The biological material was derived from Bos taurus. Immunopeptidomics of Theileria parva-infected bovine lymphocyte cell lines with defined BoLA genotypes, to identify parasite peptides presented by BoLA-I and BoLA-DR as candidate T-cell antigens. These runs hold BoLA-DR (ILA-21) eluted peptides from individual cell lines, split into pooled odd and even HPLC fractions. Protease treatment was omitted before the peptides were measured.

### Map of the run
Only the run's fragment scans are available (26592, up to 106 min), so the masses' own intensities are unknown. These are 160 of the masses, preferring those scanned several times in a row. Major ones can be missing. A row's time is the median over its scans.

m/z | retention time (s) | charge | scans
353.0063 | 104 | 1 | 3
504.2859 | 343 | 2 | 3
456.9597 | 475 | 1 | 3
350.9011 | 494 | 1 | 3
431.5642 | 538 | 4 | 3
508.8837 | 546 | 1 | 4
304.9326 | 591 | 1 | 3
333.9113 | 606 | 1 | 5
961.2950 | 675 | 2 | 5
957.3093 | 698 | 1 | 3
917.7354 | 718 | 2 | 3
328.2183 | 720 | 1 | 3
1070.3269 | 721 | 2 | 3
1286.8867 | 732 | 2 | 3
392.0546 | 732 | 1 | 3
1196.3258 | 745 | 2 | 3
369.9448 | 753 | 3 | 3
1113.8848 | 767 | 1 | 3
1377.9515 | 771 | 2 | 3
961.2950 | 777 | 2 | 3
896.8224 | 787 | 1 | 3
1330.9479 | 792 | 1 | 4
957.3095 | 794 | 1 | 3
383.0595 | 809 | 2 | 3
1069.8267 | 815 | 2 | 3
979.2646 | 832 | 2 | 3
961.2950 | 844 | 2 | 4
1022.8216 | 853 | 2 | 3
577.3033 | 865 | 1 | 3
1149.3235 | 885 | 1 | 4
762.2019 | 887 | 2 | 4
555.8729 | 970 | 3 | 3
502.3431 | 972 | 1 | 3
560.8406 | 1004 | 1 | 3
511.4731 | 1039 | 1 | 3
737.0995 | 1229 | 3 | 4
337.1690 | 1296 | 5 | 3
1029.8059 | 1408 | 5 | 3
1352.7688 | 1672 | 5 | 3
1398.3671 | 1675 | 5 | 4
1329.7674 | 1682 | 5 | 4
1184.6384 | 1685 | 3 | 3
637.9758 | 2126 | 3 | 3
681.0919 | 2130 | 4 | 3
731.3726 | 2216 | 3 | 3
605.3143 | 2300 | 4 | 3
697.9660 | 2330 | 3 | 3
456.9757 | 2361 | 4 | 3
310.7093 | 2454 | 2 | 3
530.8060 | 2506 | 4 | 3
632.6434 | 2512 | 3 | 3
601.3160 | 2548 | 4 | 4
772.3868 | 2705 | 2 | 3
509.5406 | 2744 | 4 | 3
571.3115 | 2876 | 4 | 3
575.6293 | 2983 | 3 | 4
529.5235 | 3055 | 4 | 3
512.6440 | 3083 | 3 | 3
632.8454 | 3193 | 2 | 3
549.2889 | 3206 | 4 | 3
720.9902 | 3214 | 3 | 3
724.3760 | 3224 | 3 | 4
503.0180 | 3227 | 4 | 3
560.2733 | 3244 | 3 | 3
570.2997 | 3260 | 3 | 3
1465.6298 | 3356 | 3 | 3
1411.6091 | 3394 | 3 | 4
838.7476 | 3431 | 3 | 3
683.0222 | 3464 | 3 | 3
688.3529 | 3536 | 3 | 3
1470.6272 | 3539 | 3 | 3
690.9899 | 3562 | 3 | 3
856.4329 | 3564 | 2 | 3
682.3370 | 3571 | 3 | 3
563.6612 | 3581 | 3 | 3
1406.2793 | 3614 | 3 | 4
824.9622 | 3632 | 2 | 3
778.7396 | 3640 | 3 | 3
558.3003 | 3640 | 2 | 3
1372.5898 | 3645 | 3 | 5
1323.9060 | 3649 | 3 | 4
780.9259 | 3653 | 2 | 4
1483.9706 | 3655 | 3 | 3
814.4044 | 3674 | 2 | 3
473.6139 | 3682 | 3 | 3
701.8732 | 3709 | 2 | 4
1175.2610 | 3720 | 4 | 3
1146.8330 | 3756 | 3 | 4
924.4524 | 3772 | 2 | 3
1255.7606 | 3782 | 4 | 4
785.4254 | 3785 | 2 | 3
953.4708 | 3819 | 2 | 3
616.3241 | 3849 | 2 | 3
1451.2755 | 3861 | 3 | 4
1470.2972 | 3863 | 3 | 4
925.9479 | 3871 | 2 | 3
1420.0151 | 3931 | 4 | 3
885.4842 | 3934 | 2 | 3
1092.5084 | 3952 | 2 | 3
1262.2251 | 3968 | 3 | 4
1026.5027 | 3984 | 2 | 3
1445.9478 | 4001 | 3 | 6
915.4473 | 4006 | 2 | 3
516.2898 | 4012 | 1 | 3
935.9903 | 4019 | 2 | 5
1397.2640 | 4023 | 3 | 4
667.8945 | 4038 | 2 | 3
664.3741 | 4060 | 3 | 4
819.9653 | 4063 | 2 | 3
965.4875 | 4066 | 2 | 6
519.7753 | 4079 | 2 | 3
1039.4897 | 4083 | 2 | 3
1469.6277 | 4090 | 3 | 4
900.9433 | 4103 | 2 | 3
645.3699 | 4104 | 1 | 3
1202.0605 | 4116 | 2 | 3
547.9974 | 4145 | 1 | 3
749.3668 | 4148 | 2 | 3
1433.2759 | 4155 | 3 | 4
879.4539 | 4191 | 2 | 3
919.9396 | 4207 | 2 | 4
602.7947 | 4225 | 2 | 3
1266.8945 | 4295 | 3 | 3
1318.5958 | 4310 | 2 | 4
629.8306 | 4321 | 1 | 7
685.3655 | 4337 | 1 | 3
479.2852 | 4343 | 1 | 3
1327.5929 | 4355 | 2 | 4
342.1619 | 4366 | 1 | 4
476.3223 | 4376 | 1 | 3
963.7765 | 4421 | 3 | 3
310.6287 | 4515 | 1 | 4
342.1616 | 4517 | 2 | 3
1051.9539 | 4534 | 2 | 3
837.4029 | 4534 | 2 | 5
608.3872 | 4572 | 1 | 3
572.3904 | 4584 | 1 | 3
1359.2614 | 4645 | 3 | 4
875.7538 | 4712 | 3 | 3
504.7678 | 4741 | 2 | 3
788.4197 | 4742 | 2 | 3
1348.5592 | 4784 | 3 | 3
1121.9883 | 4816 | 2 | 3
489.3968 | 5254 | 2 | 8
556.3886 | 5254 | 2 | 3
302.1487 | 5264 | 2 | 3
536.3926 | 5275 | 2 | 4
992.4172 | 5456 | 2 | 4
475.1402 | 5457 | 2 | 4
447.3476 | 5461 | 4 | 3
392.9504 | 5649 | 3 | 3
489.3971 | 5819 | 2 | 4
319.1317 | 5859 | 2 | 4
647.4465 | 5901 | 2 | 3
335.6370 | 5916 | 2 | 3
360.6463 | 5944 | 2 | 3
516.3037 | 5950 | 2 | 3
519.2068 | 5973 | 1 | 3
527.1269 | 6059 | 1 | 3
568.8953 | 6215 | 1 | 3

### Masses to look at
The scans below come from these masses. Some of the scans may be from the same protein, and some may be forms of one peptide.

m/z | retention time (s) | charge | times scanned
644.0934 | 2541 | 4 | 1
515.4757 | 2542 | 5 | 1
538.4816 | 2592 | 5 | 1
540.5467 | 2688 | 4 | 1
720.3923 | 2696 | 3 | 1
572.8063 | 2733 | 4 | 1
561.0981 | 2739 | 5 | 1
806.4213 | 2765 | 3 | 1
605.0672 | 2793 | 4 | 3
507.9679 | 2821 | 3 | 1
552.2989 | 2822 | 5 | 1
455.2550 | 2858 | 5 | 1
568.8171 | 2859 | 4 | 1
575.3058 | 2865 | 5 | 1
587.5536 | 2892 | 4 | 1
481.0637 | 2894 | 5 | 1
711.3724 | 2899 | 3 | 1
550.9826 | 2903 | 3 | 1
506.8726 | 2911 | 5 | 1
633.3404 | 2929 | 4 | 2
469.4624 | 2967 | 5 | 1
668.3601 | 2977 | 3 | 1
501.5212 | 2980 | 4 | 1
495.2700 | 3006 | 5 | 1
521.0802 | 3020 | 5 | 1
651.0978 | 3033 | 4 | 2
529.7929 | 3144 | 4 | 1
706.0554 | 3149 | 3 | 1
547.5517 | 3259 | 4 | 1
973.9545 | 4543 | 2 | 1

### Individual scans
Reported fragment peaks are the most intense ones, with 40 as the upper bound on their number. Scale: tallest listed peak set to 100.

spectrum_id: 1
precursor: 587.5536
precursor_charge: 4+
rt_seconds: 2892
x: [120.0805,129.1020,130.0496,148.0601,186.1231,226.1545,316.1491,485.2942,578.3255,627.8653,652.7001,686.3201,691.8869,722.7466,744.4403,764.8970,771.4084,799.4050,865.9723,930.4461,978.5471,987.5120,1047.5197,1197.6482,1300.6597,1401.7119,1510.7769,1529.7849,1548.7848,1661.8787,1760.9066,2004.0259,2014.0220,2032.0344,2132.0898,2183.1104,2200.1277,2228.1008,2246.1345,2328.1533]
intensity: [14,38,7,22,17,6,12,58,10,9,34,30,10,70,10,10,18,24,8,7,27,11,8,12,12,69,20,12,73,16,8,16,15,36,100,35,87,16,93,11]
ID: TNERGQIFTLEKLDRETPAE
Estimated probability: 90%
Other contenders: none found
Fragment matches: 148.06 y1, 316.15 y3, 930.45 y8, 1300.66 y11, 1401.71 y12, 1548.78 y13, 1661.88 y14, 2132.09 y18, 2246.13 y19, 686.32 b6, 799.41 b7, 1047.52 b9, 2032.03 b17, 2200.13 b19, 130.05 y1-18, 2014.02 b17-18, 2183.11 b19-17, 771.41 a7, 120.08 imm F

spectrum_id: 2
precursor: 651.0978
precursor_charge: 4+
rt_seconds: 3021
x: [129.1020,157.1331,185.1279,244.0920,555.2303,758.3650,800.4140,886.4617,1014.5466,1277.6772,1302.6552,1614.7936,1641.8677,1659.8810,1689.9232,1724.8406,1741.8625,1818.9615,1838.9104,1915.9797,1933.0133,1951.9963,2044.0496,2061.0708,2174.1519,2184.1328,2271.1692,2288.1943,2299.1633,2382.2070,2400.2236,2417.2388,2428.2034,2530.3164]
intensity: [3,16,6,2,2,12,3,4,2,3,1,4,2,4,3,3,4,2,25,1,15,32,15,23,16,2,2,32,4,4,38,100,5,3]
ID: AIENIQNEWKVYVKKPLDREE
Estimated probability: 99%
Other contenders: none found
Fragment matches: 758.37 y6, 886.46 y7, 1014.55 y8, 1689.92 y13, 1818.96 y14, 1933.01 y15, 2061.07 y16, 2174.15 y17, 2288.19 y18, 2417.24 y19, 2530.32 y20, 185.13 b2, 1915.98 y15-17, 2044.05 y16-17, 2271.17 y18-17, 2400.22 y19-17, 157.13 a2, 244.09 int(EN)

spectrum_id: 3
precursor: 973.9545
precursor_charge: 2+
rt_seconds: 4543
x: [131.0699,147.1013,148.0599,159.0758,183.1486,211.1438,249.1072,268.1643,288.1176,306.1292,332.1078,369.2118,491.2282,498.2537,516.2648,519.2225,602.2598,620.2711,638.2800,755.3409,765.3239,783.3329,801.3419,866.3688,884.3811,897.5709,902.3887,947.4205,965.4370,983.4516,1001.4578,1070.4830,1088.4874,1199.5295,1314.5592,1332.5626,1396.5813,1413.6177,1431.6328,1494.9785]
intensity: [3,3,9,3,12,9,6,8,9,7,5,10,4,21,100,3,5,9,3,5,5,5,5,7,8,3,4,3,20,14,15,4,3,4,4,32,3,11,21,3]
ID: EPFYTYTVSEDVPIGTE
Estimated probability: 99%
Other contenders: none found
Fragment matches: 148.06 y1, 249.11 y2, 306.13 y3, 516.26 y5, 638.28 b5, 801.34 b6, 902.39 b7, 1001.46 b8, 1088.49 b9, 1332.56 b11, 1431.63 b12, 288.12 y3-18, 498.25 y5-18, 519.22 b4-18, 620.27 b5-18, 783.33 b6-18, 884.38 b7-18, 983.45 b8-18, 1070.48 b9-18, 1199.53 b10-18, 1314.56 b11-18, 1413.62 b12-18, 965.44 precursor-17^2, 159.08 int(GT), 183.15 int(PI-28), 211.14 int(PI), 268.16 int(PIG), 332.11 int(SED), 369.21 int(PIGT)

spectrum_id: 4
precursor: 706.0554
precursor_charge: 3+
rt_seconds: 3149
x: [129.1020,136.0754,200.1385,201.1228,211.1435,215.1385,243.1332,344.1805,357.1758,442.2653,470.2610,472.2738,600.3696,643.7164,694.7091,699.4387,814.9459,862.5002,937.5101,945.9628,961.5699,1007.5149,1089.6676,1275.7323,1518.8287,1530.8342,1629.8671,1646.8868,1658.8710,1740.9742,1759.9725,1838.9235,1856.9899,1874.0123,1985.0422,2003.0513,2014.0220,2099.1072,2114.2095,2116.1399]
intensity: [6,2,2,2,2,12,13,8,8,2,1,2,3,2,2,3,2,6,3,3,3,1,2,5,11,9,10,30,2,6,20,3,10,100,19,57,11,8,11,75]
ID: IENIQNEWKVYVKKPLD
Estimated probability: 99%
Other contenders: none found
Fragment matches: 344.18 y3, 472.27 y4, 600.37 y5, 699.44 y6, 862.50 y7, 961.57 y8, 1089.67 y9, 1275.73 y10, 1518.83 y12, 1646.89 y13, 1759.97 y14, 1874.01 y15, 937.51 y15^2, 2003.05 y16, 243.13 b2, 357.18 b3, 470.26 b4, 1629.87 y13-17, 814.95 y13-18^2, 1856.99 y15-17, 1985.04 y16-18, 215.14 a2, 442.27 a4, 2116.14 precursor, 211.14 int(PL), 136.08 imm Y

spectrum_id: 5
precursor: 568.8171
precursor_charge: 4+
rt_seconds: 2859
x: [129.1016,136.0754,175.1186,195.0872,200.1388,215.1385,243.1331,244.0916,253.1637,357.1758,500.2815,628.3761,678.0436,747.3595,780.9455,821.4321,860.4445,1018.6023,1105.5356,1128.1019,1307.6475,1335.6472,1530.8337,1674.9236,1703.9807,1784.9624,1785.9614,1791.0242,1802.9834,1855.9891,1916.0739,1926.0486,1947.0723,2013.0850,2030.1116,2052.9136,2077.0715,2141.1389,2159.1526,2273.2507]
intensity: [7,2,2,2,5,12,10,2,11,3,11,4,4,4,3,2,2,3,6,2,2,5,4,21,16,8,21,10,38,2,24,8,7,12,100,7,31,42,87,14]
Compared with scan 4, this peptide measures about 156.09 Da heavier. The peaks in common include that scan's b2 and b3. Moved by the same mass: scan 4's y3 to 500.28 (y4 here), y4 to 628.38 (y5 here), y7 to 1018.60 (y8 here), y12 to 1674.92 (y13 here), y13 to 1802.98 (y14 here).
ID: IENIQNEWKVYVKKPLDR
Estimated probability: 99%
Other contenders: none found
Fragment matches: 175.12 y1, 500.28 y4, 628.38 y5, 1018.60 y8, 780.95 y12^2, 1674.92 y13, 1802.98 y14, 1916.07 y15, 2030.11 y16, 2159.15 y17, 243.13 b2, 357.18 b3, 1784.96 y14-18, 1785.96 y14-17, 2013.09 y16-17, 2141.14 y17-18, 215.14 a2, 244.09 int(EN), 136.08 imm Y

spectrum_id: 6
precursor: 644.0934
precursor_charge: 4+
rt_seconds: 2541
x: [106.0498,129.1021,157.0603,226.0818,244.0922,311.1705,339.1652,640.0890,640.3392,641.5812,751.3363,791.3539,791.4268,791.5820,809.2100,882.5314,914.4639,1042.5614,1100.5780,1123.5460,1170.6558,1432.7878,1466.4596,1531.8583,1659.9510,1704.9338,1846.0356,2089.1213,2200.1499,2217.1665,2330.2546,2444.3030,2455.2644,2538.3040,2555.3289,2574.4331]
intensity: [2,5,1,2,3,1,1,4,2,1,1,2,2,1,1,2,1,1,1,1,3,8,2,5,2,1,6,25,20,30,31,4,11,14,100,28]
ID: ENIQNEWKVYVKKPLDREER
Estimated probability: 99%
Other contenders: none found
Fragment matches: 914.46 y7, 1042.56 y8, 1170.66 y9, 1432.79 y11, 1531.86 y12, 1659.95 y13, 1846.04 y14, 2089.12 y16, 2217.17 y17, 2330.25 y18, 2444.30 y19, 244.09 b2, 2200.15 y17-17, 1100.58 y17-17^2, 226.08 b2-18, 339.17 b3-18, 1123.55 b9-18

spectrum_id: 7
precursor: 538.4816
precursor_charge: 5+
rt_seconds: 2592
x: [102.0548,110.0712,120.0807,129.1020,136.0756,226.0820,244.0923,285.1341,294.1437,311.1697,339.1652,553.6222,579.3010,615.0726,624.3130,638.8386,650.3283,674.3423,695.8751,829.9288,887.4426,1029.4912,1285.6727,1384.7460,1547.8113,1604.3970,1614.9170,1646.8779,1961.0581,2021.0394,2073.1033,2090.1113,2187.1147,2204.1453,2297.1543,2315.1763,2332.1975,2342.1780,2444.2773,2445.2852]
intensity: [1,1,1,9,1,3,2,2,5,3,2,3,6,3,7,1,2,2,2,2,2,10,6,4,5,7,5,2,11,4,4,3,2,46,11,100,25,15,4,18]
Relative to scan 6, the neutral mass is about 115.03 Da heavier. Recurring here: that scan's b2. Moved by the same mass: that scan's y7 to 1029.49 (y8 here), y9 to 1285.67 (y10 here), y11 to 1547.81 (y12 here), y12 to 1646.88 (y13 here), y14 to 1961.06 (y15 here).
ID: ENIQNEWKVYVKKPLDREERD
Estimated probability: 99%
Other contenders: none found
Fragment matches: 1029.49 y8, 579.30 y9^2, 1285.67 y10, 1384.75 y11, 1547.81 y12, 1646.88 y13, 1961.06 y15, 2090.11 y16, 2204.15 y17, 2332.20 y18, 2445.29 y19, 244.09 b2, 2187.11 y17-17, 2315.18 y18-17, 226.08 b2-18, 339.17 b3-18, 102.05 a1, 136.08 imm Y

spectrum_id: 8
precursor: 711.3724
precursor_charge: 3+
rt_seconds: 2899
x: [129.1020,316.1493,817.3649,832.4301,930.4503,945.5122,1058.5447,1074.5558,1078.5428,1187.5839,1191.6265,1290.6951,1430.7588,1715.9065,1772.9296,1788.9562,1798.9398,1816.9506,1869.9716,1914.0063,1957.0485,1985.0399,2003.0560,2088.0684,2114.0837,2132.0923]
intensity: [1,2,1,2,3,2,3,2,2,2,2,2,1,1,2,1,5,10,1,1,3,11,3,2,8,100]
Relative to scan 1, the neutral mass is about 215.09 Da lighter. Recurring here: scan 1's y3 and y8. Moved by the same mass: scan 1's b9 to 832.43 (b7 here), b17 to 1816.95 (b15 here), b19 to 1985.04 (b17 here).
ID: ERGQIFTLEKLDRETPAE
Estimated probability: 99%
Other contenders: none found
Fragment matches: 316.15 y3, 817.36 y7, 930.45 y8, 1058.54 y9, 1187.58 y10, 2003.06 y17, 832.43 b7, 945.51 b8, 1074.56 b9, 1430.76 b12, 1715.91 b14, 1816.95 b15, 1914.01 b16, 1985.04 b17, 1798.94 b15-18, 1788.96 a15, 1957.05 a17, 2132.09 precursor

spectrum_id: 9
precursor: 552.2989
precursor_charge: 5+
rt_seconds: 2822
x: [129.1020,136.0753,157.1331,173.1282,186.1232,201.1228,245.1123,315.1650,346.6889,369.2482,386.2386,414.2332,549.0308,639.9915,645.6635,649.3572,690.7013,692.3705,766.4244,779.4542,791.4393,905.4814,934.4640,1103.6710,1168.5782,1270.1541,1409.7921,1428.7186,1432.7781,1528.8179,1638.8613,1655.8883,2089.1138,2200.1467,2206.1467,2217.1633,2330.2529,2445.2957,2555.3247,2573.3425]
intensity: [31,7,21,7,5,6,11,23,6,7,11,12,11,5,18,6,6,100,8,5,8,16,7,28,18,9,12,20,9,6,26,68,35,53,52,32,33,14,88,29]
Relative to scan 2, the neutral mass is about 156.10 Da heavier. Moved by the same mass: that scan's y15 to 2089.11 (y16 here), y16 to 2217.16 (y17 here), y17 to 2330.25 (y18 here), y19 to 2573.34 (y20 here).
ID: AIENIQNEWKVYVKKPLDREER
Estimated probability: 85%
Other contenders: something unlisted [15%]
Fragment matches: 1432.78 y11, 766.42 y12^2, 2089.11 y16, 2217.16 y17, 2330.25 y18, 2573.34 y20, 2200.15 y17-17, 2555.32 y20-18, 157.13 a2, 136.08 imm Y

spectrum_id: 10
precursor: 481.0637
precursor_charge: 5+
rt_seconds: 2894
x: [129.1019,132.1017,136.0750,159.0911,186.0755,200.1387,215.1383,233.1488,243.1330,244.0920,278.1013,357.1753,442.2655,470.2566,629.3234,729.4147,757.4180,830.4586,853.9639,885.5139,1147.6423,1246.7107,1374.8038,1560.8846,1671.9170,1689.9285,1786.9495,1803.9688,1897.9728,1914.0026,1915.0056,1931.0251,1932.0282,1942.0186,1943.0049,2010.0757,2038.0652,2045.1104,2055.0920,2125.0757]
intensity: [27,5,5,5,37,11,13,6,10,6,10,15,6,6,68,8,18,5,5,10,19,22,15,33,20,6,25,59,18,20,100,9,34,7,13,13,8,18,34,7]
Against scan 5, the neutral mass is about 129.04 Da heavier. Recurring here: scan 5's b2 and b3. Shifted by that mass: scan 5's y4 to 629.32 (y5 here), y5 to 757.42 (y6 here), y8 to 1147.64 (y9 here), y13 to 1803.97 (y14 here), y14 to 1932.03 (y15 here).
ID: IENIQNEWKVYVKKPLDRE
Estimated probability: 99%
Other contenders: none found
Fragment matches: 629.32 y5, 757.42 y6, 885.51 y7, 1147.64 y9, 1246.71 y10, 1374.80 y11, 1560.88 y12, 1689.93 y13, 1803.97 y14, 1932.03 y15, 2045.11 y16, 243.13 b2, 357.18 b3, 470.26 b4, 1671.92 y13-18, 1786.95 y14-17, 1914.00 y15-18, 1915.01 y15-17, 215.14 a2, 442.27 a4, 244.09 int(EN), 136.08 imm Y, 159.09 imm W

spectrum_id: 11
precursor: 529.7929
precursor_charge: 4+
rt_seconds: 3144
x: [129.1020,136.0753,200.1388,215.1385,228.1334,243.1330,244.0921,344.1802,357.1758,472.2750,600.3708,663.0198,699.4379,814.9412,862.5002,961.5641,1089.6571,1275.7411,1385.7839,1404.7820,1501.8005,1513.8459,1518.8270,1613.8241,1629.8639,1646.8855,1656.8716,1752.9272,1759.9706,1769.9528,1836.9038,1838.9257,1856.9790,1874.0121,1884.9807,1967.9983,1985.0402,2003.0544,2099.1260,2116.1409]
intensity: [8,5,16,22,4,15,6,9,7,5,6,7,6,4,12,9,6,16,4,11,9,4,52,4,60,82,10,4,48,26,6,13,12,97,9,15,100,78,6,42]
Same neutral mass as scan 4, at another charge and at about the same time. Recurring here: that scan's y8, y9, y10, y12, y13, y14, y15 and y16.
ID: IENIQNEWKVYVKKPLD
Estimated probability: 99%
Other contenders: none found
Fragment matches: 344.18 y3, 472.28 y4, 600.37 y5, 699.44 y6, 862.50 y7, 961.56 y8, 1089.66 y9, 1275.74 y10, 1404.78 y11, 1518.83 y12, 1646.89 y13, 1759.97 y14, 1874.01 y15, 2003.05 y16, 243.13 b2, 357.18 b3, 1501.80 y12-17, 1629.86 y13-17, 814.94 y13-18^2, 1856.98 y15-17, 1985.04 y16-18, 215.14 a2, 2116.14 precursor, 200.14 int(NI-28), 228.13 int(NI), 244.09 int(EN), 136.08 imm Y

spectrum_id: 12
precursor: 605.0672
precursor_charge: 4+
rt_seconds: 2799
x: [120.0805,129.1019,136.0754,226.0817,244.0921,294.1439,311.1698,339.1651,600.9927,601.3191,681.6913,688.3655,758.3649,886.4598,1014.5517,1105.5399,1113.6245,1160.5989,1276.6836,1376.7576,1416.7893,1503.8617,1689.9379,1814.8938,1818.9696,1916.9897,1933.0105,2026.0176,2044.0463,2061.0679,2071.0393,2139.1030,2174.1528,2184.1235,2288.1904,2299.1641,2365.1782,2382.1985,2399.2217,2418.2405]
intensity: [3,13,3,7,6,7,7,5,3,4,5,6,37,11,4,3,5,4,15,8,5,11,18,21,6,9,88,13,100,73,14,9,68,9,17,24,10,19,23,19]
Against scan 6, the neutral mass is about 156.10 Da lighter. Recurring here: that scan's b2. Moved by the same mass: scan 6's y7 to 758.36 (y6 here), y8 to 886.46 (y7 here), y9 to 1014.55 (y8 here), y11 to 1276.68 (y10 here), y14 to 1689.94 (y13 here).
ID: ENIQNEWKVYVKKPLDREE
Estimated probability: 99%
Other contenders: none found
Fragment matches: 758.36 y6, 886.46 y7, 1014.55 y8, 1113.62 y9, 1276.68 y10, 1689.94 y13, 1818.97 y14, 1933.01 y15, 2061.07 y16, 2174.15 y17, 2288.19 y18, 244.09 b2, 2044.05 y16-17, 226.08 b2-18, 339.17 b3-18, 136.08 imm Y

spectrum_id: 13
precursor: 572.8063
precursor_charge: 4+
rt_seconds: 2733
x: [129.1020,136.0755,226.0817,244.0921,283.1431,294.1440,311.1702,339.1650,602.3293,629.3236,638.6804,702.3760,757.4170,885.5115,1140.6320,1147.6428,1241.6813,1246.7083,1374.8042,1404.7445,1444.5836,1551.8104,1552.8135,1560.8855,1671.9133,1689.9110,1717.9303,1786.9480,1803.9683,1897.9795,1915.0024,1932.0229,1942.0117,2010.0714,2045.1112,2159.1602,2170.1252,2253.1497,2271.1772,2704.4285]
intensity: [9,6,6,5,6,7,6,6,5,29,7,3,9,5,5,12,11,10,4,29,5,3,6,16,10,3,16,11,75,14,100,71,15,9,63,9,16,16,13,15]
Relative to scan 10, the neutral mass is about 113.09 Da lighter. Recurring here: scan 10's y9, y10, y11, y12, y13, y14, y15 and y16. Shifted by that mass: that scan's b3 to 244.09 (b2 here).
ID: ENIQNEWKVYVKKPLDRE
Estimated probability: 99%
Other contenders: none found
Fragment matches: 629.32 y5, 757.42 y6, 885.51 y7, 1147.64 y9, 1246.71 y10, 1374.80 y11, 1560.89 y12, 1689.91 y13, 1803.97 y14, 1932.02 y15, 2045.11 y16, 2159.16 y17, 244.09 b2, 1671.91 y13-18, 1786.95 y14-17, 1915.00 y15-17, 226.08 b2-18, 339.17 b3-18, 136.08 imm Y

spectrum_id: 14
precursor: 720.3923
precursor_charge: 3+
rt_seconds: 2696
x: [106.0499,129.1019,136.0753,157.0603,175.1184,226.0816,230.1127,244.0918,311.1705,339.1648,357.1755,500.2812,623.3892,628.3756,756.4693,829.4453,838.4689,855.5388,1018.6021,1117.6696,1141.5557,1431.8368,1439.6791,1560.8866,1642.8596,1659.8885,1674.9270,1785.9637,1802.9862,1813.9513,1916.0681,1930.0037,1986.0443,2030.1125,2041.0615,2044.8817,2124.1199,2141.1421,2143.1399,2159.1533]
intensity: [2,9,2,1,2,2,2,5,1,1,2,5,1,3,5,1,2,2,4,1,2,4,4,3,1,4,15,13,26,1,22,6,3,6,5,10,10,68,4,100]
Compared with scan 5, the neutral mass is about 113.08 Da lighter. The peaks in common include that scan's y1, y4, y5, y8, y13, y14, y15 and y16. Moved by the same mass: that scan's b3 to 244.09 (b2 here).
ID: ENIQNEWKVYVKKPLDR
Estimated probability: 99%
Other contenders: none found
Fragment matches: 175.12 y1, 500.28 y4, 628.38 y5, 756.47 y6, 855.54 y7, 1018.60 y8, 1117.67 y9, 623.39 y10^2, 1431.84 y11, 1560.89 y12, 1674.93 y13, 1802.99 y14, 1916.07 y15, 2030.11 y16, 244.09 b2, 357.18 b3, 1141.56 b9, 1659.89 b13, 1785.96 y14-17, 226.08 b2-18, 339.16 b3-18, 1642.86 b13-17, 2159.15 precursor, 136.08 imm Y

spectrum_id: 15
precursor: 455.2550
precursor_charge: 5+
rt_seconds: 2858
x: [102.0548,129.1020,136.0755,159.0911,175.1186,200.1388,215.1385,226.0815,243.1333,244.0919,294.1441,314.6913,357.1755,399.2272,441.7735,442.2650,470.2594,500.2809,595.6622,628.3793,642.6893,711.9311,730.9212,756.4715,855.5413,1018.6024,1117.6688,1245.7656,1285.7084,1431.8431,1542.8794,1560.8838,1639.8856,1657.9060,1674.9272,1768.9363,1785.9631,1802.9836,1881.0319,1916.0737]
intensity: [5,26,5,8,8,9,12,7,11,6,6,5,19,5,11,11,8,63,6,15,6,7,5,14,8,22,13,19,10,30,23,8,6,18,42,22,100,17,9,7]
The same neutral mass as scan 5, at another charge and at about the same time. Recurring here: that scan's b3, y1, y4, y5, y8, y13, y14 and y15.
ID: IENIQNEWKVYVKKPLDR
Estimated probability: 99%
Other contenders: none found
Fragment matches: 175.12 y1, 500.28 y4, 628.38 y5, 314.69 y5^2, 756.47 y6, 855.54 y7, 1018.60 y8, 1117.67 y9, 1245.77 y10, 1431.84 y11, 1560.88 y12, 1674.93 y13, 1802.98 y14, 1916.07 y15, 243.13 b2, 357.18 b3, 470.26 b4, 1542.88 y12-18, 1657.91 y13-17, 1785.96 y14-17, 215.14 a2, 442.27 a4, 226.08 int(EN-18), 244.09 int(EN), 102.05 imm E, 136.08 imm Y, 159.09 imm W

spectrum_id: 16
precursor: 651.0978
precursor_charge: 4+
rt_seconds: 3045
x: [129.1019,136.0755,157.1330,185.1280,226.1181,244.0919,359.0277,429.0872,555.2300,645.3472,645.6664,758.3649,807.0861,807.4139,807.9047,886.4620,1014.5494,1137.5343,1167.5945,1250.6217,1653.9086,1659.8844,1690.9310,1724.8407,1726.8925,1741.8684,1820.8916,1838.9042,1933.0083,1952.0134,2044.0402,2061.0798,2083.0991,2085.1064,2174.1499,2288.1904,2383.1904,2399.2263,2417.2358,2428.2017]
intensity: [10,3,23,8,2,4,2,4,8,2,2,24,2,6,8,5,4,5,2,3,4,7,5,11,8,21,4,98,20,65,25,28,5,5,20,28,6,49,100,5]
The same precursor as scan 2 and at about the same time. The peaks in common include scan 2's y6, y7, y8, y15, y16, y17, y18 and y19.
ID: AIENIQNEWKVYVKKPLDREE
Estimated probability: 90%
Other contenders: none found
Fragment matches: 758.36 y6, 886.46 y7, 1014.55 y8, 1933.01 y15, 2061.08 y16, 2174.15 y17, 2288.19 y18, 2417.24 y19, 185.13 b2, 2044.04 y16-17, 2399.23 y19-18, 157.13 a2, 244.09 int(EN), 136.08 imm Y

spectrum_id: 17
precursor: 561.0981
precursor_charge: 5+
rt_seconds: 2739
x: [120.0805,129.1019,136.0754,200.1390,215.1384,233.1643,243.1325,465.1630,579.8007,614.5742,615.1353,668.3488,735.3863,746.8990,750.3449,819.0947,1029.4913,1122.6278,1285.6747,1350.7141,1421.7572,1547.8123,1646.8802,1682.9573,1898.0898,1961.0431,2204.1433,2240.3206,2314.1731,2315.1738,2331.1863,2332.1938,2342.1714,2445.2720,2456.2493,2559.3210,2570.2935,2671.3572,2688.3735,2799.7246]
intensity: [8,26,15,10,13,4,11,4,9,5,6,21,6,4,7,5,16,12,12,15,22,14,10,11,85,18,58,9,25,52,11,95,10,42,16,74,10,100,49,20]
Relative to scan 7, the neutral mass is about 113.08 Da heavier. Shared peaks include that scan's y8, y10, y12, y13, y15, y17, y18 and y19.
ID: IENIQNEWKVYVKKPLDREERD
Estimated probability: 90%
Other contenders: none found
Fragment matches: 1029.49 y8, 1285.67 y10, 1547.81 y12, 1646.88 y13, 1961.04 y15, 2204.14 y17, 735.39 y17^3, 2332.19 y18, 2445.27 y19, 2559.32 y20, 2688.37 y21, 243.13 b2, 2314.17 y18-18, 2315.17 y18-17, 2671.36 y21-17, 215.14 a2, 136.08 imm Y

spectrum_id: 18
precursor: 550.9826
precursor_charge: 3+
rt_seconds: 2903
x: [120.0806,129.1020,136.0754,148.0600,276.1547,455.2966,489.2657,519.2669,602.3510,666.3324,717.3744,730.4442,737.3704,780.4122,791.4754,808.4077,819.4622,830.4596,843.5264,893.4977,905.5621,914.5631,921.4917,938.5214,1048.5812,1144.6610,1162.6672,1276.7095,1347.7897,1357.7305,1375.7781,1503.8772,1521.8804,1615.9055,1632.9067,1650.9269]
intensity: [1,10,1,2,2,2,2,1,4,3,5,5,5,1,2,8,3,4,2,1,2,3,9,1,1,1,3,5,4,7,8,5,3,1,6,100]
ID: GRFASFAAIKINVKE
Estimated probability: 99%
Other contenders: none found
Fragment matches: 148.06 y1, 276.15 y2, 489.27 y4, 602.35 y5, 730.44 y6, 843.53 y7, 914.56 y8, 519.27 b5, 666.33 b6, 737.37 b7, 808.41 b8, 921.49 b9, 1162.67 b11, 1276.71 b12, 1375.78 b13, 1503.88 b14, 1144.66 b11-18, 780.41 a8, 893.50 a9, 1347.79 a13, 1650.93 precursor, 455.30 int(KINV), 120.08 imm F

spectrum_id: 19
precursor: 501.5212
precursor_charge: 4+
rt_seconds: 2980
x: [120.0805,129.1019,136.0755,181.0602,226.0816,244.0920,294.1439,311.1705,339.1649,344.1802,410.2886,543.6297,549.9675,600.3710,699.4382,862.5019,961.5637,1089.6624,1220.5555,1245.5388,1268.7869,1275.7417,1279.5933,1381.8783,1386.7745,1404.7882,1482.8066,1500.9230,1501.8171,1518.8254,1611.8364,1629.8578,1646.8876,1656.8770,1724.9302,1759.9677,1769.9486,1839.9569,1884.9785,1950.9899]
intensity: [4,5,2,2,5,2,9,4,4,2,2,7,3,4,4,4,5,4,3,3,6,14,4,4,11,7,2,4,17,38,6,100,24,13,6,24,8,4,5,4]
Against scan 11, this peptide measures about 113.09 Da lighter. Recurring here: that scan's y7, y8, y9, y10, y11, y12, y13 and y14. Moved by the same mass: that scan's b3 to 244.09 (b2 here).
ID: ENIQNEWKVYVKKPLD
Estimated probability: 99%
Other contenders: none found
Fragment matches: 344.18 y3, 600.37 y5, 699.44 y6, 862.50 y7, 961.56 y8, 1089.66 y9, 1275.74 y10, 1404.79 y11, 1518.83 y12, 1646.89 y13, 1759.97 y14, 244.09 b2, 1386.77 y11-18, 1629.86 y13-17, 226.08 b2-18, 339.16 b3-18, 136.08 imm Y

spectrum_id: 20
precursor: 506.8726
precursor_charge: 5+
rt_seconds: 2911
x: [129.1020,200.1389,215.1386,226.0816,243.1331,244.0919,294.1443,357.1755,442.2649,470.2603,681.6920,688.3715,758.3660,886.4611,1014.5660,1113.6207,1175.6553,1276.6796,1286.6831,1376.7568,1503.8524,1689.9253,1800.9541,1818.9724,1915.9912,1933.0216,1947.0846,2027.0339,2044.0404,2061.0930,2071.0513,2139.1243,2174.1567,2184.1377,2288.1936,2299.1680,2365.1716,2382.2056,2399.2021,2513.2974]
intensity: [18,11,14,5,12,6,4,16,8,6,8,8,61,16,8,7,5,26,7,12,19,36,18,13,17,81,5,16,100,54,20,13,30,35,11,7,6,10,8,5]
Against scan 2, this peptide measures about 71.04 Da lighter. Shared peaks include scan 2's y7, y8, y13, y14, y15, y16, y17 and y18.
ID: IENIQNEWKVYVKKPLDREE
Estimated probability: 99%
Other contenders: none found
Fragment matches: 758.37 y6, 886.46 y7, 1014.57 y8, 1113.62 y9, 1276.68 y10, 1503.85 y12, 1689.93 y13, 1818.97 y14, 1933.02 y15, 2061.09 y16, 2174.16 y17, 2288.19 y18, 243.13 b2, 357.18 b3, 470.26 b4, 1800.95 y14-18, 1915.99 y15-17, 2044.04 y16-17, 2399.20 y19-18, 215.14 a2, 442.26 a4, 226.08 int(EN-18), 244.09 int(EN)

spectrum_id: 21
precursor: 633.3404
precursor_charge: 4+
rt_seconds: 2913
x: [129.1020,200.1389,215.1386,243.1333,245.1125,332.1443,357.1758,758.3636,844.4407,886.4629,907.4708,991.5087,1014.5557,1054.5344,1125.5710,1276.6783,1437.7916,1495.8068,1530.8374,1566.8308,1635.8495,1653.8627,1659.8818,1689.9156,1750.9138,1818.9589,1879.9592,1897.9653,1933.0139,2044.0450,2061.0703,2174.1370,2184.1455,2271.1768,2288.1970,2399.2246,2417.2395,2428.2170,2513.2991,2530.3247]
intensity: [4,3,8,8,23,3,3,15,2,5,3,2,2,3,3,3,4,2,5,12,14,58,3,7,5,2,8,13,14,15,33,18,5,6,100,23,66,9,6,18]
The same neutral mass as scan 20, at another charge and at about the same time. Recurring here: that scan's y8, y10, y13, y14, y15, y16, y17 and y18.
ID: IENIQNEWKVYVKKPLDREE
Estimated probability: 99%
Other contenders: none found
Fragment matches: 758.36 y6, 886.46 y7, 1014.56 y8, 1276.68 y10, 1689.92 y13, 1818.96 y14, 1933.01 y15, 2061.07 y16, 2174.14 y17, 2288.20 y18, 2417.24 y19, 243.13 b2, 357.18 b3, 2044.05 y16-17, 2271.18 y18-17, 2399.22 y19-18, 215.14 a2, 2530.32 precursor
Further peaks fit a co-eluting peptide: MKKELNYFAKALESPE [z=3] - 245.11 y2, 332.14 y3, 844.44 y8, 907.47 b7, 991.51 y9, 1054.53 b8, 1125.57 b9, 1437.79 b12, 1566.83 b13, 1653.86 b14, 1750.91 b15

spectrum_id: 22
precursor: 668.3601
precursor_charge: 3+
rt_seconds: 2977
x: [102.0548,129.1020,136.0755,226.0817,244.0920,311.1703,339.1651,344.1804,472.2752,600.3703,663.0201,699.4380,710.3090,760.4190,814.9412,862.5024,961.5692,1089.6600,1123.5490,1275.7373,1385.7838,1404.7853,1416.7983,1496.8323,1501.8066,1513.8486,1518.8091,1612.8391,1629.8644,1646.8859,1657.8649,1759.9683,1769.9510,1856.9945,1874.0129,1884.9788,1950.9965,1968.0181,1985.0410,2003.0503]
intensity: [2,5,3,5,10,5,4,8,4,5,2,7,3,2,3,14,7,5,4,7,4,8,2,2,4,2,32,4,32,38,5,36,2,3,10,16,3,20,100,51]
The same neutral mass as scan 19, at another charge and at about the same time. The peaks in common include that scan's y6, y7, y8, y9, y10, y11, y13 and y14.
ID: ENIQNEWKVYVKKPLD
Estimated probability: 99%
Other contenders: none found
Fragment matches: 344.18 y3, 472.28 y4, 600.37 y5, 699.44 y6, 862.50 y7, 961.57 y8, 1089.66 y9, 1275.74 y10, 1404.79 y11, 1646.89 y13, 1759.97 y14, 1874.01 y15, 244.09 b2, 1501.81 y12-17, 1629.86 y13-17, 814.94 y13-18^2, 1856.99 y15-17, 226.08 b2-18, 339.17 b3-18, 710.31 b6-18, 1123.55 b9-18, 102.05 a1, 2003.05 precursor, 136.08 imm Y

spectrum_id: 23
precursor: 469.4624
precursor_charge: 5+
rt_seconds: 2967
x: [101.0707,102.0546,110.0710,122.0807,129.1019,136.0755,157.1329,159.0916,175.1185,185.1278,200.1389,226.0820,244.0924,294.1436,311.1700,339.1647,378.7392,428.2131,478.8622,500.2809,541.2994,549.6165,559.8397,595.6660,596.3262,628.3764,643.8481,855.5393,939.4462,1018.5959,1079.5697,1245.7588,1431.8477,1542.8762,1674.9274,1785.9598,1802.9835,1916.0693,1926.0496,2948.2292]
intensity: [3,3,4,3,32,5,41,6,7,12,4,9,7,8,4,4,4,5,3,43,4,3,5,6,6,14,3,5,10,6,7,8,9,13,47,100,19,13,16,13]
Relative to scan 5, the neutral mass is about 71.04 Da heavier. The peaks in common include that scan's y1, y4, y5, y8, y13, y14 and y15. Shifted by that mass: scan 5's b3 to 428.21 (b4 here).
ID: AIENIQNEWKVYVKKPLDR
Estimated probability: 99%
Other contenders: none found
Fragment matches: 175.12 y1, 500.28 y4, 628.38 y5, 378.74 y6^2, 855.54 y7, 1018.60 y8, 1245.76 y10, 1431.85 y11, 1674.93 y13, 1802.98 y14, 1916.07 y15, 185.13 b2, 428.21 b4, 541.30 b5, 1542.88 y12-18, 1785.96 y14-17, 157.13 a2, 226.08 int(EN-18), 244.09 int(EN), 101.07 imm Q, 102.05 imm E, 136.08 imm Y, 159.09 imm W

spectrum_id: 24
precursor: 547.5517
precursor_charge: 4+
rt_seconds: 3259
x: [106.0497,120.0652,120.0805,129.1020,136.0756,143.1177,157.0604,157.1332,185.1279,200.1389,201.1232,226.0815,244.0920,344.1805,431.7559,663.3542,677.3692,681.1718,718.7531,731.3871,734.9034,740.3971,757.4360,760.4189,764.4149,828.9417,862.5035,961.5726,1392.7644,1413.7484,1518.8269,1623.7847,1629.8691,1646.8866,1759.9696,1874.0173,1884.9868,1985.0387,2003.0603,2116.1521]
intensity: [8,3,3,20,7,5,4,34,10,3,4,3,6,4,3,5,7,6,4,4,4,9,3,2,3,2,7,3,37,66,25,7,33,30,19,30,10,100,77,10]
Relative to scan 4, the neutral mass is about 71.03 Da heavier. Recurring here: scan 4's y3, y7, y8, y12, y13, y14, y15 and y16.
ID: AIENIQNEWKVYVKKPLD
Estimated probability: 99%
Other contenders: none found
Fragment matches: 344.18 y3, 862.50 y7, 431.76 y7^2, 961.57 y8, 1518.83 y12, 1646.89 y13, 1759.97 y14, 1874.02 y15, 2003.06 y16, 2116.15 y17, 185.13 b2, 663.35 b11^2, 1629.87 y13-17, 1985.04 y16-18, 157.13 a2, 226.08 int(EN-18), 244.09 int(EN), 136.08 imm Y

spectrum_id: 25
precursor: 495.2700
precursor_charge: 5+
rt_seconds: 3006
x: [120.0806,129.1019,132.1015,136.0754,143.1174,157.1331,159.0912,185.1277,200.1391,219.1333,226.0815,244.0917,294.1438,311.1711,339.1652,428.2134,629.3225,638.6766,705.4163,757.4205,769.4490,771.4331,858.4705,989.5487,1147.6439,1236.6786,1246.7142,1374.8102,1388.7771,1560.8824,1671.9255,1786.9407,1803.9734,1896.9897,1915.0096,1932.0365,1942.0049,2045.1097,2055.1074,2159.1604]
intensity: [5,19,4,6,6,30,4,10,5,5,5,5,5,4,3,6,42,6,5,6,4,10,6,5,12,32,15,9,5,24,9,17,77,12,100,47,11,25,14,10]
Against scan 10, the neutral mass is about 71.03 Da heavier. Shared peaks include that scan's y6, y9, y10, y11, y12, y14, y15 and y16. Shifted by that mass: that scan's b3 to 428.21 (b4 here).
ID: AIENIQNEWKVYVKKPLDRE
Estimated probability: 99%
Other contenders: none found
Fragment matches: 629.32 y5, 757.42 y6, 1147.64 y9, 1246.71 y10, 1374.81 y11, 1560.88 y12, 1803.97 y14, 1932.04 y15, 2045.11 y16, 2159.16 y17, 185.13 b2, 428.21 b4, 1671.93 y13-18, 1786.94 y14-17, 1915.01 y15-17, 157.13 a2, 226.08 int(EN-18), 244.09 int(EN), 136.08 imm Y, 159.09 imm W

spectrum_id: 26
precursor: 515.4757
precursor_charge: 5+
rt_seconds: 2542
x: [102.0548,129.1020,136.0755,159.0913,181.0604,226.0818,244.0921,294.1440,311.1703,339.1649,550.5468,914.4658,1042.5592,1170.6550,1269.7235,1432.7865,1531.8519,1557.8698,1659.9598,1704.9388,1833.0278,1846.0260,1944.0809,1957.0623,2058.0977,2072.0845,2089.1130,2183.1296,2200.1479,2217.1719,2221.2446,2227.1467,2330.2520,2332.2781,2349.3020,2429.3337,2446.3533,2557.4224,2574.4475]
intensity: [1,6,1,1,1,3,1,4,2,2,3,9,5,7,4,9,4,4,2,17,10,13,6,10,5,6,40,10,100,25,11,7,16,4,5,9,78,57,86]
Same neutral mass as scan 6, in a different charge state and at about the same time. The peaks in common include that scan's y9, y11, y12, y13, y14, y16, y17 and y18.
ID: ENIQNEWKVYVKKPLDREER
Estimated probability: 99%
Other contenders: none found
Fragment matches: 914.47 y7, 1042.56 y8, 1170.66 y9, 1269.72 y10, 1432.79 y11, 1531.85 y12, 1659.96 y13, 1846.03 y14, 2089.11 y16, 2217.17 y17, 2330.25 y18, 244.09 b2, 1957.06 y15-18, 2072.08 y16-17, 2200.15 y17-17, 226.08 b2-18, 339.16 b3-18, 102.05 a1, 136.08 imm Y, 159.09 imm W
Further peaks fit a co-eluting peptide: KPQFLQKFYKIRLPEREKPE [z=5] - 1557.87 y12, 1704.94 y13, 1833.03 y14, 2221.24 y17, 2349.30 y18, 2446.35 y19

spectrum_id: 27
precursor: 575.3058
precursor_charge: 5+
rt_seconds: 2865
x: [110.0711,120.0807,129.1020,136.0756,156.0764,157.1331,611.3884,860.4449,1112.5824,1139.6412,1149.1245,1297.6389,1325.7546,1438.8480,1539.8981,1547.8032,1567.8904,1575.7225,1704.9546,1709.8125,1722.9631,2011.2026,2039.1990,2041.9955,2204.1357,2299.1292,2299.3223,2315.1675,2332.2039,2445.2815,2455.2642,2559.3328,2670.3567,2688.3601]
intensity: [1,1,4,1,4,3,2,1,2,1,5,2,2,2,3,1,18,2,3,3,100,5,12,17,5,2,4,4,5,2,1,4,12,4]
Compared with scan 17, the neutral mass is about 71.04 Da heavier. Recurring here: that scan's y12, y17, y18, y19, y20 and y21.
ID: AIENIQNEWKVYVKKPLDREERD
Estimated probability: 90%
Other contenders: none found
Fragment matches: 1547.80 y12, 2204.14 y17, 2332.20 y18, 2445.28 y19, 2559.33 y20, 2688.36 y21, 2315.17 y18-17, 2670.36 y21-18, 157.13 a2, 136.08 imm Y

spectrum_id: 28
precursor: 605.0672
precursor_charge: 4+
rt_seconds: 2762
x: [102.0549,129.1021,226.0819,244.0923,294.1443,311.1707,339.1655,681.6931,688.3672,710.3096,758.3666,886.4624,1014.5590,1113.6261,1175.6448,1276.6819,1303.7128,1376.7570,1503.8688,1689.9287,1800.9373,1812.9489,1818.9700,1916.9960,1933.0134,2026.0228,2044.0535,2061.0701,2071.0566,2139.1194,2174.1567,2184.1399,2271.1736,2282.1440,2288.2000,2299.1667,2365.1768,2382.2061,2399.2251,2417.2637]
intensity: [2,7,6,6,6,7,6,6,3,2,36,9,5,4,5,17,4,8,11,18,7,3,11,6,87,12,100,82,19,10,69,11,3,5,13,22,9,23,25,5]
The same precursor as scan 12. The peaks in common include scan 12's y9, y10, y13, y14, y15, y16, y17 and y18.
ID: ENIQNEWKVYVKKPLDREE
Estimated probability: 99%
Other contenders: none found
Fragment matches: 758.37 y6, 886.46 y7, 1014.56 y8, 1113.63 y9, 1276.68 y10, 1689.93 y13, 1818.97 y14, 1933.01 y15, 2061.07 y16, 2174.16 y17, 2288.20 y18, 244.09 b2, 2044.05 y16-17, 2271.17 y18-17, 226.08 b2-18, 339.17 b3-18, 710.31 b6-18, 102.05 a1

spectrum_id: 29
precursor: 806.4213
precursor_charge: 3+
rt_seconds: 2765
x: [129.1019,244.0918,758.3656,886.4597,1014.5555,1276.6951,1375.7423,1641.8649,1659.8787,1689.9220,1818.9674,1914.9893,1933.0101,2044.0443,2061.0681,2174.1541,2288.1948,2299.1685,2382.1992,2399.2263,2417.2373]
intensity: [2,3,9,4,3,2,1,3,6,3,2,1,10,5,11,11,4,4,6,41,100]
The same neutral mass as scan 12, in a different charge state. The peaks in common include scan 12's y8, y10, y13, y14, y15, y16, y17 and y18.
ID: ENIQNEWKVYVKKPLDREE
Estimated probability: 99%
Other contenders: none found
Fragment matches: 758.37 y6, 886.46 y7, 1014.56 y8, 1276.70 y10, 1375.74 y11, 1689.92 y13, 1818.97 y14, 1933.01 y15, 2061.07 y16, 2174.15 y17, 2288.19 y18, 244.09 b2, 1659.88 b13, 1914.99 y15-18, 2044.04 y16-17, 1641.86 b13-18, 2417.24 precursor

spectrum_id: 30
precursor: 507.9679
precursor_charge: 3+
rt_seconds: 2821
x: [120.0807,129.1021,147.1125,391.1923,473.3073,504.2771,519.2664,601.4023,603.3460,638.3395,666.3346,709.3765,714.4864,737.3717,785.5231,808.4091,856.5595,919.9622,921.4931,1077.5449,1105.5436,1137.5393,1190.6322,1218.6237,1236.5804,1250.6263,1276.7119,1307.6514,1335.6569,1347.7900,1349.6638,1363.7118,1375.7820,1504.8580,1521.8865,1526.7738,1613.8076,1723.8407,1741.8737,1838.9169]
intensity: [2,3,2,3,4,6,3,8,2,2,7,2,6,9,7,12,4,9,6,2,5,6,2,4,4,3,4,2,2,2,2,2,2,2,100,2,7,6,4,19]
Compared with scan 18, the neutral mass is about 129.04 Da lighter. Shared peaks include that scan's b5, b6, b7, b8, b9, b12 and b13. Shifted by that mass: that scan's y2 to 147.11 (y1 here), y5 to 473.31 (y4 here), y6 to 601.40 (y5 here), y7 to 714.49 (y6 here), y8 to 785.52 (y7 here).
ID: GRFASFAAIKINVK
Estimated probability: 99%
Other contenders: none found
Fragment matches: 147.11 y1, 473.31 y4, 601.40 y5, 714.49 y6, 785.52 y7, 856.56 y8, 519.27 b5, 666.33 b6, 737.37 b7, 808.41 b8, 921.49 b9, 1276.71 b12, 1375.78 b13, 129.10 y1-18, 638.34 a6, 709.38 a7, 1347.79 a13, 1521.89 precursor, 120.08 imm F

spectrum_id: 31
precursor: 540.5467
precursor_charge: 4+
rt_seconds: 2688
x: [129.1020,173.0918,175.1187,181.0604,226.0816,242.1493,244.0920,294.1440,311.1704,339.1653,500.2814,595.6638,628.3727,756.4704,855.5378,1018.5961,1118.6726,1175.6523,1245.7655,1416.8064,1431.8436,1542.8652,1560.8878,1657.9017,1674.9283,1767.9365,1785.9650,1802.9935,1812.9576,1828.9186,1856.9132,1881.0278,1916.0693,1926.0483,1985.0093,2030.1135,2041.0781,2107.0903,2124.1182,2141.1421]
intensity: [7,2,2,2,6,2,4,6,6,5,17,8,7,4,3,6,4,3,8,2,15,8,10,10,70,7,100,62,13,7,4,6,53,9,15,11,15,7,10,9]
Same neutral mass as scan 14, in a different charge state and at about the same time. The peaks in common include scan 14's y7, y8, y11, y12, y13, y14, y15 and y16.
ID: ENIQNEWKVYVKKPLDR
Estimated probability: 99%
Other contenders: none found
Fragment matches: 175.12 y1, 500.28 y4, 628.37 y5, 756.47 y6, 855.54 y7, 1018.60 y8, 1245.77 y10, 1431.84 y11, 1560.89 y12, 1674.93 y13, 1802.99 y14, 1916.07 y15, 2030.11 y16, 244.09 b2, 1542.87 y12-18, 1657.90 y13-17, 1785.97 y14-17, 226.08 b2-18, 339.17 b3-18, 242.15 int(IQ)

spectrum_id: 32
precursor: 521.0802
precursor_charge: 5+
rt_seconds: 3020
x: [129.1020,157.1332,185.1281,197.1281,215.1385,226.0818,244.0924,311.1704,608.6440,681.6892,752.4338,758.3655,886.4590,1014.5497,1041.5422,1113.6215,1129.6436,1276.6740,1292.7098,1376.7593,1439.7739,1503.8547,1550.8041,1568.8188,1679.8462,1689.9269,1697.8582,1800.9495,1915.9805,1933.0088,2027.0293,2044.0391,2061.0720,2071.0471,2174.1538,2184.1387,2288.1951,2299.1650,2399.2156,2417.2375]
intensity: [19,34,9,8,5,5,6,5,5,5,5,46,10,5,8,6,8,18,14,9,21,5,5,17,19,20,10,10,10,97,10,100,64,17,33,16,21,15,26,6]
Same neutral mass as scan 2, in a different charge state and at about the same time. Shared peaks include scan 2's y7, y8, y13, y15, y16, y17, y18 and y19.
ID: AIENIQNEWKVYVKKPLDREE
Estimated probability: 99%
Other contenders: none found
Fragment matches: 758.37 y6, 886.46 y7, 1014.55 y8, 1113.62 y9, 1276.67 y10, 1503.85 y12, 752.43 y12^2, 1689.93 y13, 1933.01 y15, 2061.07 y16, 2174.15 y17, 2288.20 y18, 2417.24 y19, 185.13 b2, 1800.95 y14-18, 1915.98 y15-17, 2044.04 y16-17, 2399.22 y19-18, 157.13 a2, 226.08 int(EN-18), 244.09 int(EN)
Further peaks fit a co-eluting peptide: EIGSEEFYTFHRQLISK [z=4] - 1129.64 y9, 1292.71 y10, 1439.77 y11, 1568.82 y12, 1697.86 y13

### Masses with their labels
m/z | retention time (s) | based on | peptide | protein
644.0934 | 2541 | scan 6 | ENIQNEWKVYVKKPLDREER | FAT1
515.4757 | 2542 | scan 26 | ENIQNEWKVYVKKPLDREER | FAT1
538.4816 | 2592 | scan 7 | ENIQNEWKVYVKKPLDREERD | FAT1
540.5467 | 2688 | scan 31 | ENIQNEWKVYVKKPLDR | FAT1
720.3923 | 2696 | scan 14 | ENIQNEWKVYVKKPLDR | FAT1
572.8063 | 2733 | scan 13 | ENIQNEWKVYVKKPLDRE | FAT1
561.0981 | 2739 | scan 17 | IENIQNEWKVYVKKPLDREERD | FAT1
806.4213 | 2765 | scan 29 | ENIQNEWKVYVKKPLDREE | FAT1
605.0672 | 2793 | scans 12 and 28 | ENIQNEWKVYVKKPLDREE | FAT1
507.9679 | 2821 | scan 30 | GRFASFAAIKINVK | FAT1
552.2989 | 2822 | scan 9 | AIENIQNEWKVYVKKPLDREER | FAT1
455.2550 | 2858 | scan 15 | IENIQNEWKVYVKKPLDR | FAT1
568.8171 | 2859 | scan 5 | IENIQNEWKVYVKKPLDR | FAT1
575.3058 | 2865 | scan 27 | AIENIQNEWKVYVKKPLDREERD | FAT1
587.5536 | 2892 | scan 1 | TNERGQIFTLEKLDRETPAE | FAT1
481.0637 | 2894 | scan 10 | IENIQNEWKVYVKKPLDRE | FAT1
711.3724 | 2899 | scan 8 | ERGQIFTLEKLDRETPAE | FAT1
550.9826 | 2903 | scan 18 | GRFASFAAIKINVKE | FAT1
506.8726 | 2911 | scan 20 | IENIQNEWKVYVKKPLDREE | FAT1
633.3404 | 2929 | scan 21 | IENIQNEWKVYVKKPLDREE | FAT1
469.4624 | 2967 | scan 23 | AIENIQNEWKVYVKKPLDR | FAT1
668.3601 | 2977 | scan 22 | ENIQNEWKVYVKKPLD | FAT1
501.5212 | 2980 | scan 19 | ENIQNEWKVYVKKPLD | FAT1
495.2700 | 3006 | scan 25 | AIENIQNEWKVYVKKPLDRE | FAT1
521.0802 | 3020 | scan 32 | AIENIQNEWKVYVKKPLDREE | FAT1
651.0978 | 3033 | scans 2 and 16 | AIENIQNEWKVYVKKPLDREE | FAT1
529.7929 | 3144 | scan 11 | IENIQNEWKVYVKKPLD | FAT1
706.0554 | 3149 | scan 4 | IENIQNEWKVYVKKPLD | FAT1
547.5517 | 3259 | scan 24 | AIENIQNEWKVYVKKPLD | FAT1
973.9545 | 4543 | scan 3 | EPFYTYTVSEDVPIGTE | FAT1

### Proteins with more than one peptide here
- Scans 1, 2, 3, 4, 5, 6, 7, 8, 9, 10, 11, 12, 13, 14, 15, 16, 17, 18, 19, 20, 21, 22, 23, 24, 25, 26, 27, 28, 29, 30, 31 and 32: 22 peptides of FAT atypical cadherin 1 (FAT1, A0A3Q1M5W5). These scans cover residues 1957-1971, 2542-2561, 2705-2721 and 2968-2990 of its 4600 residues.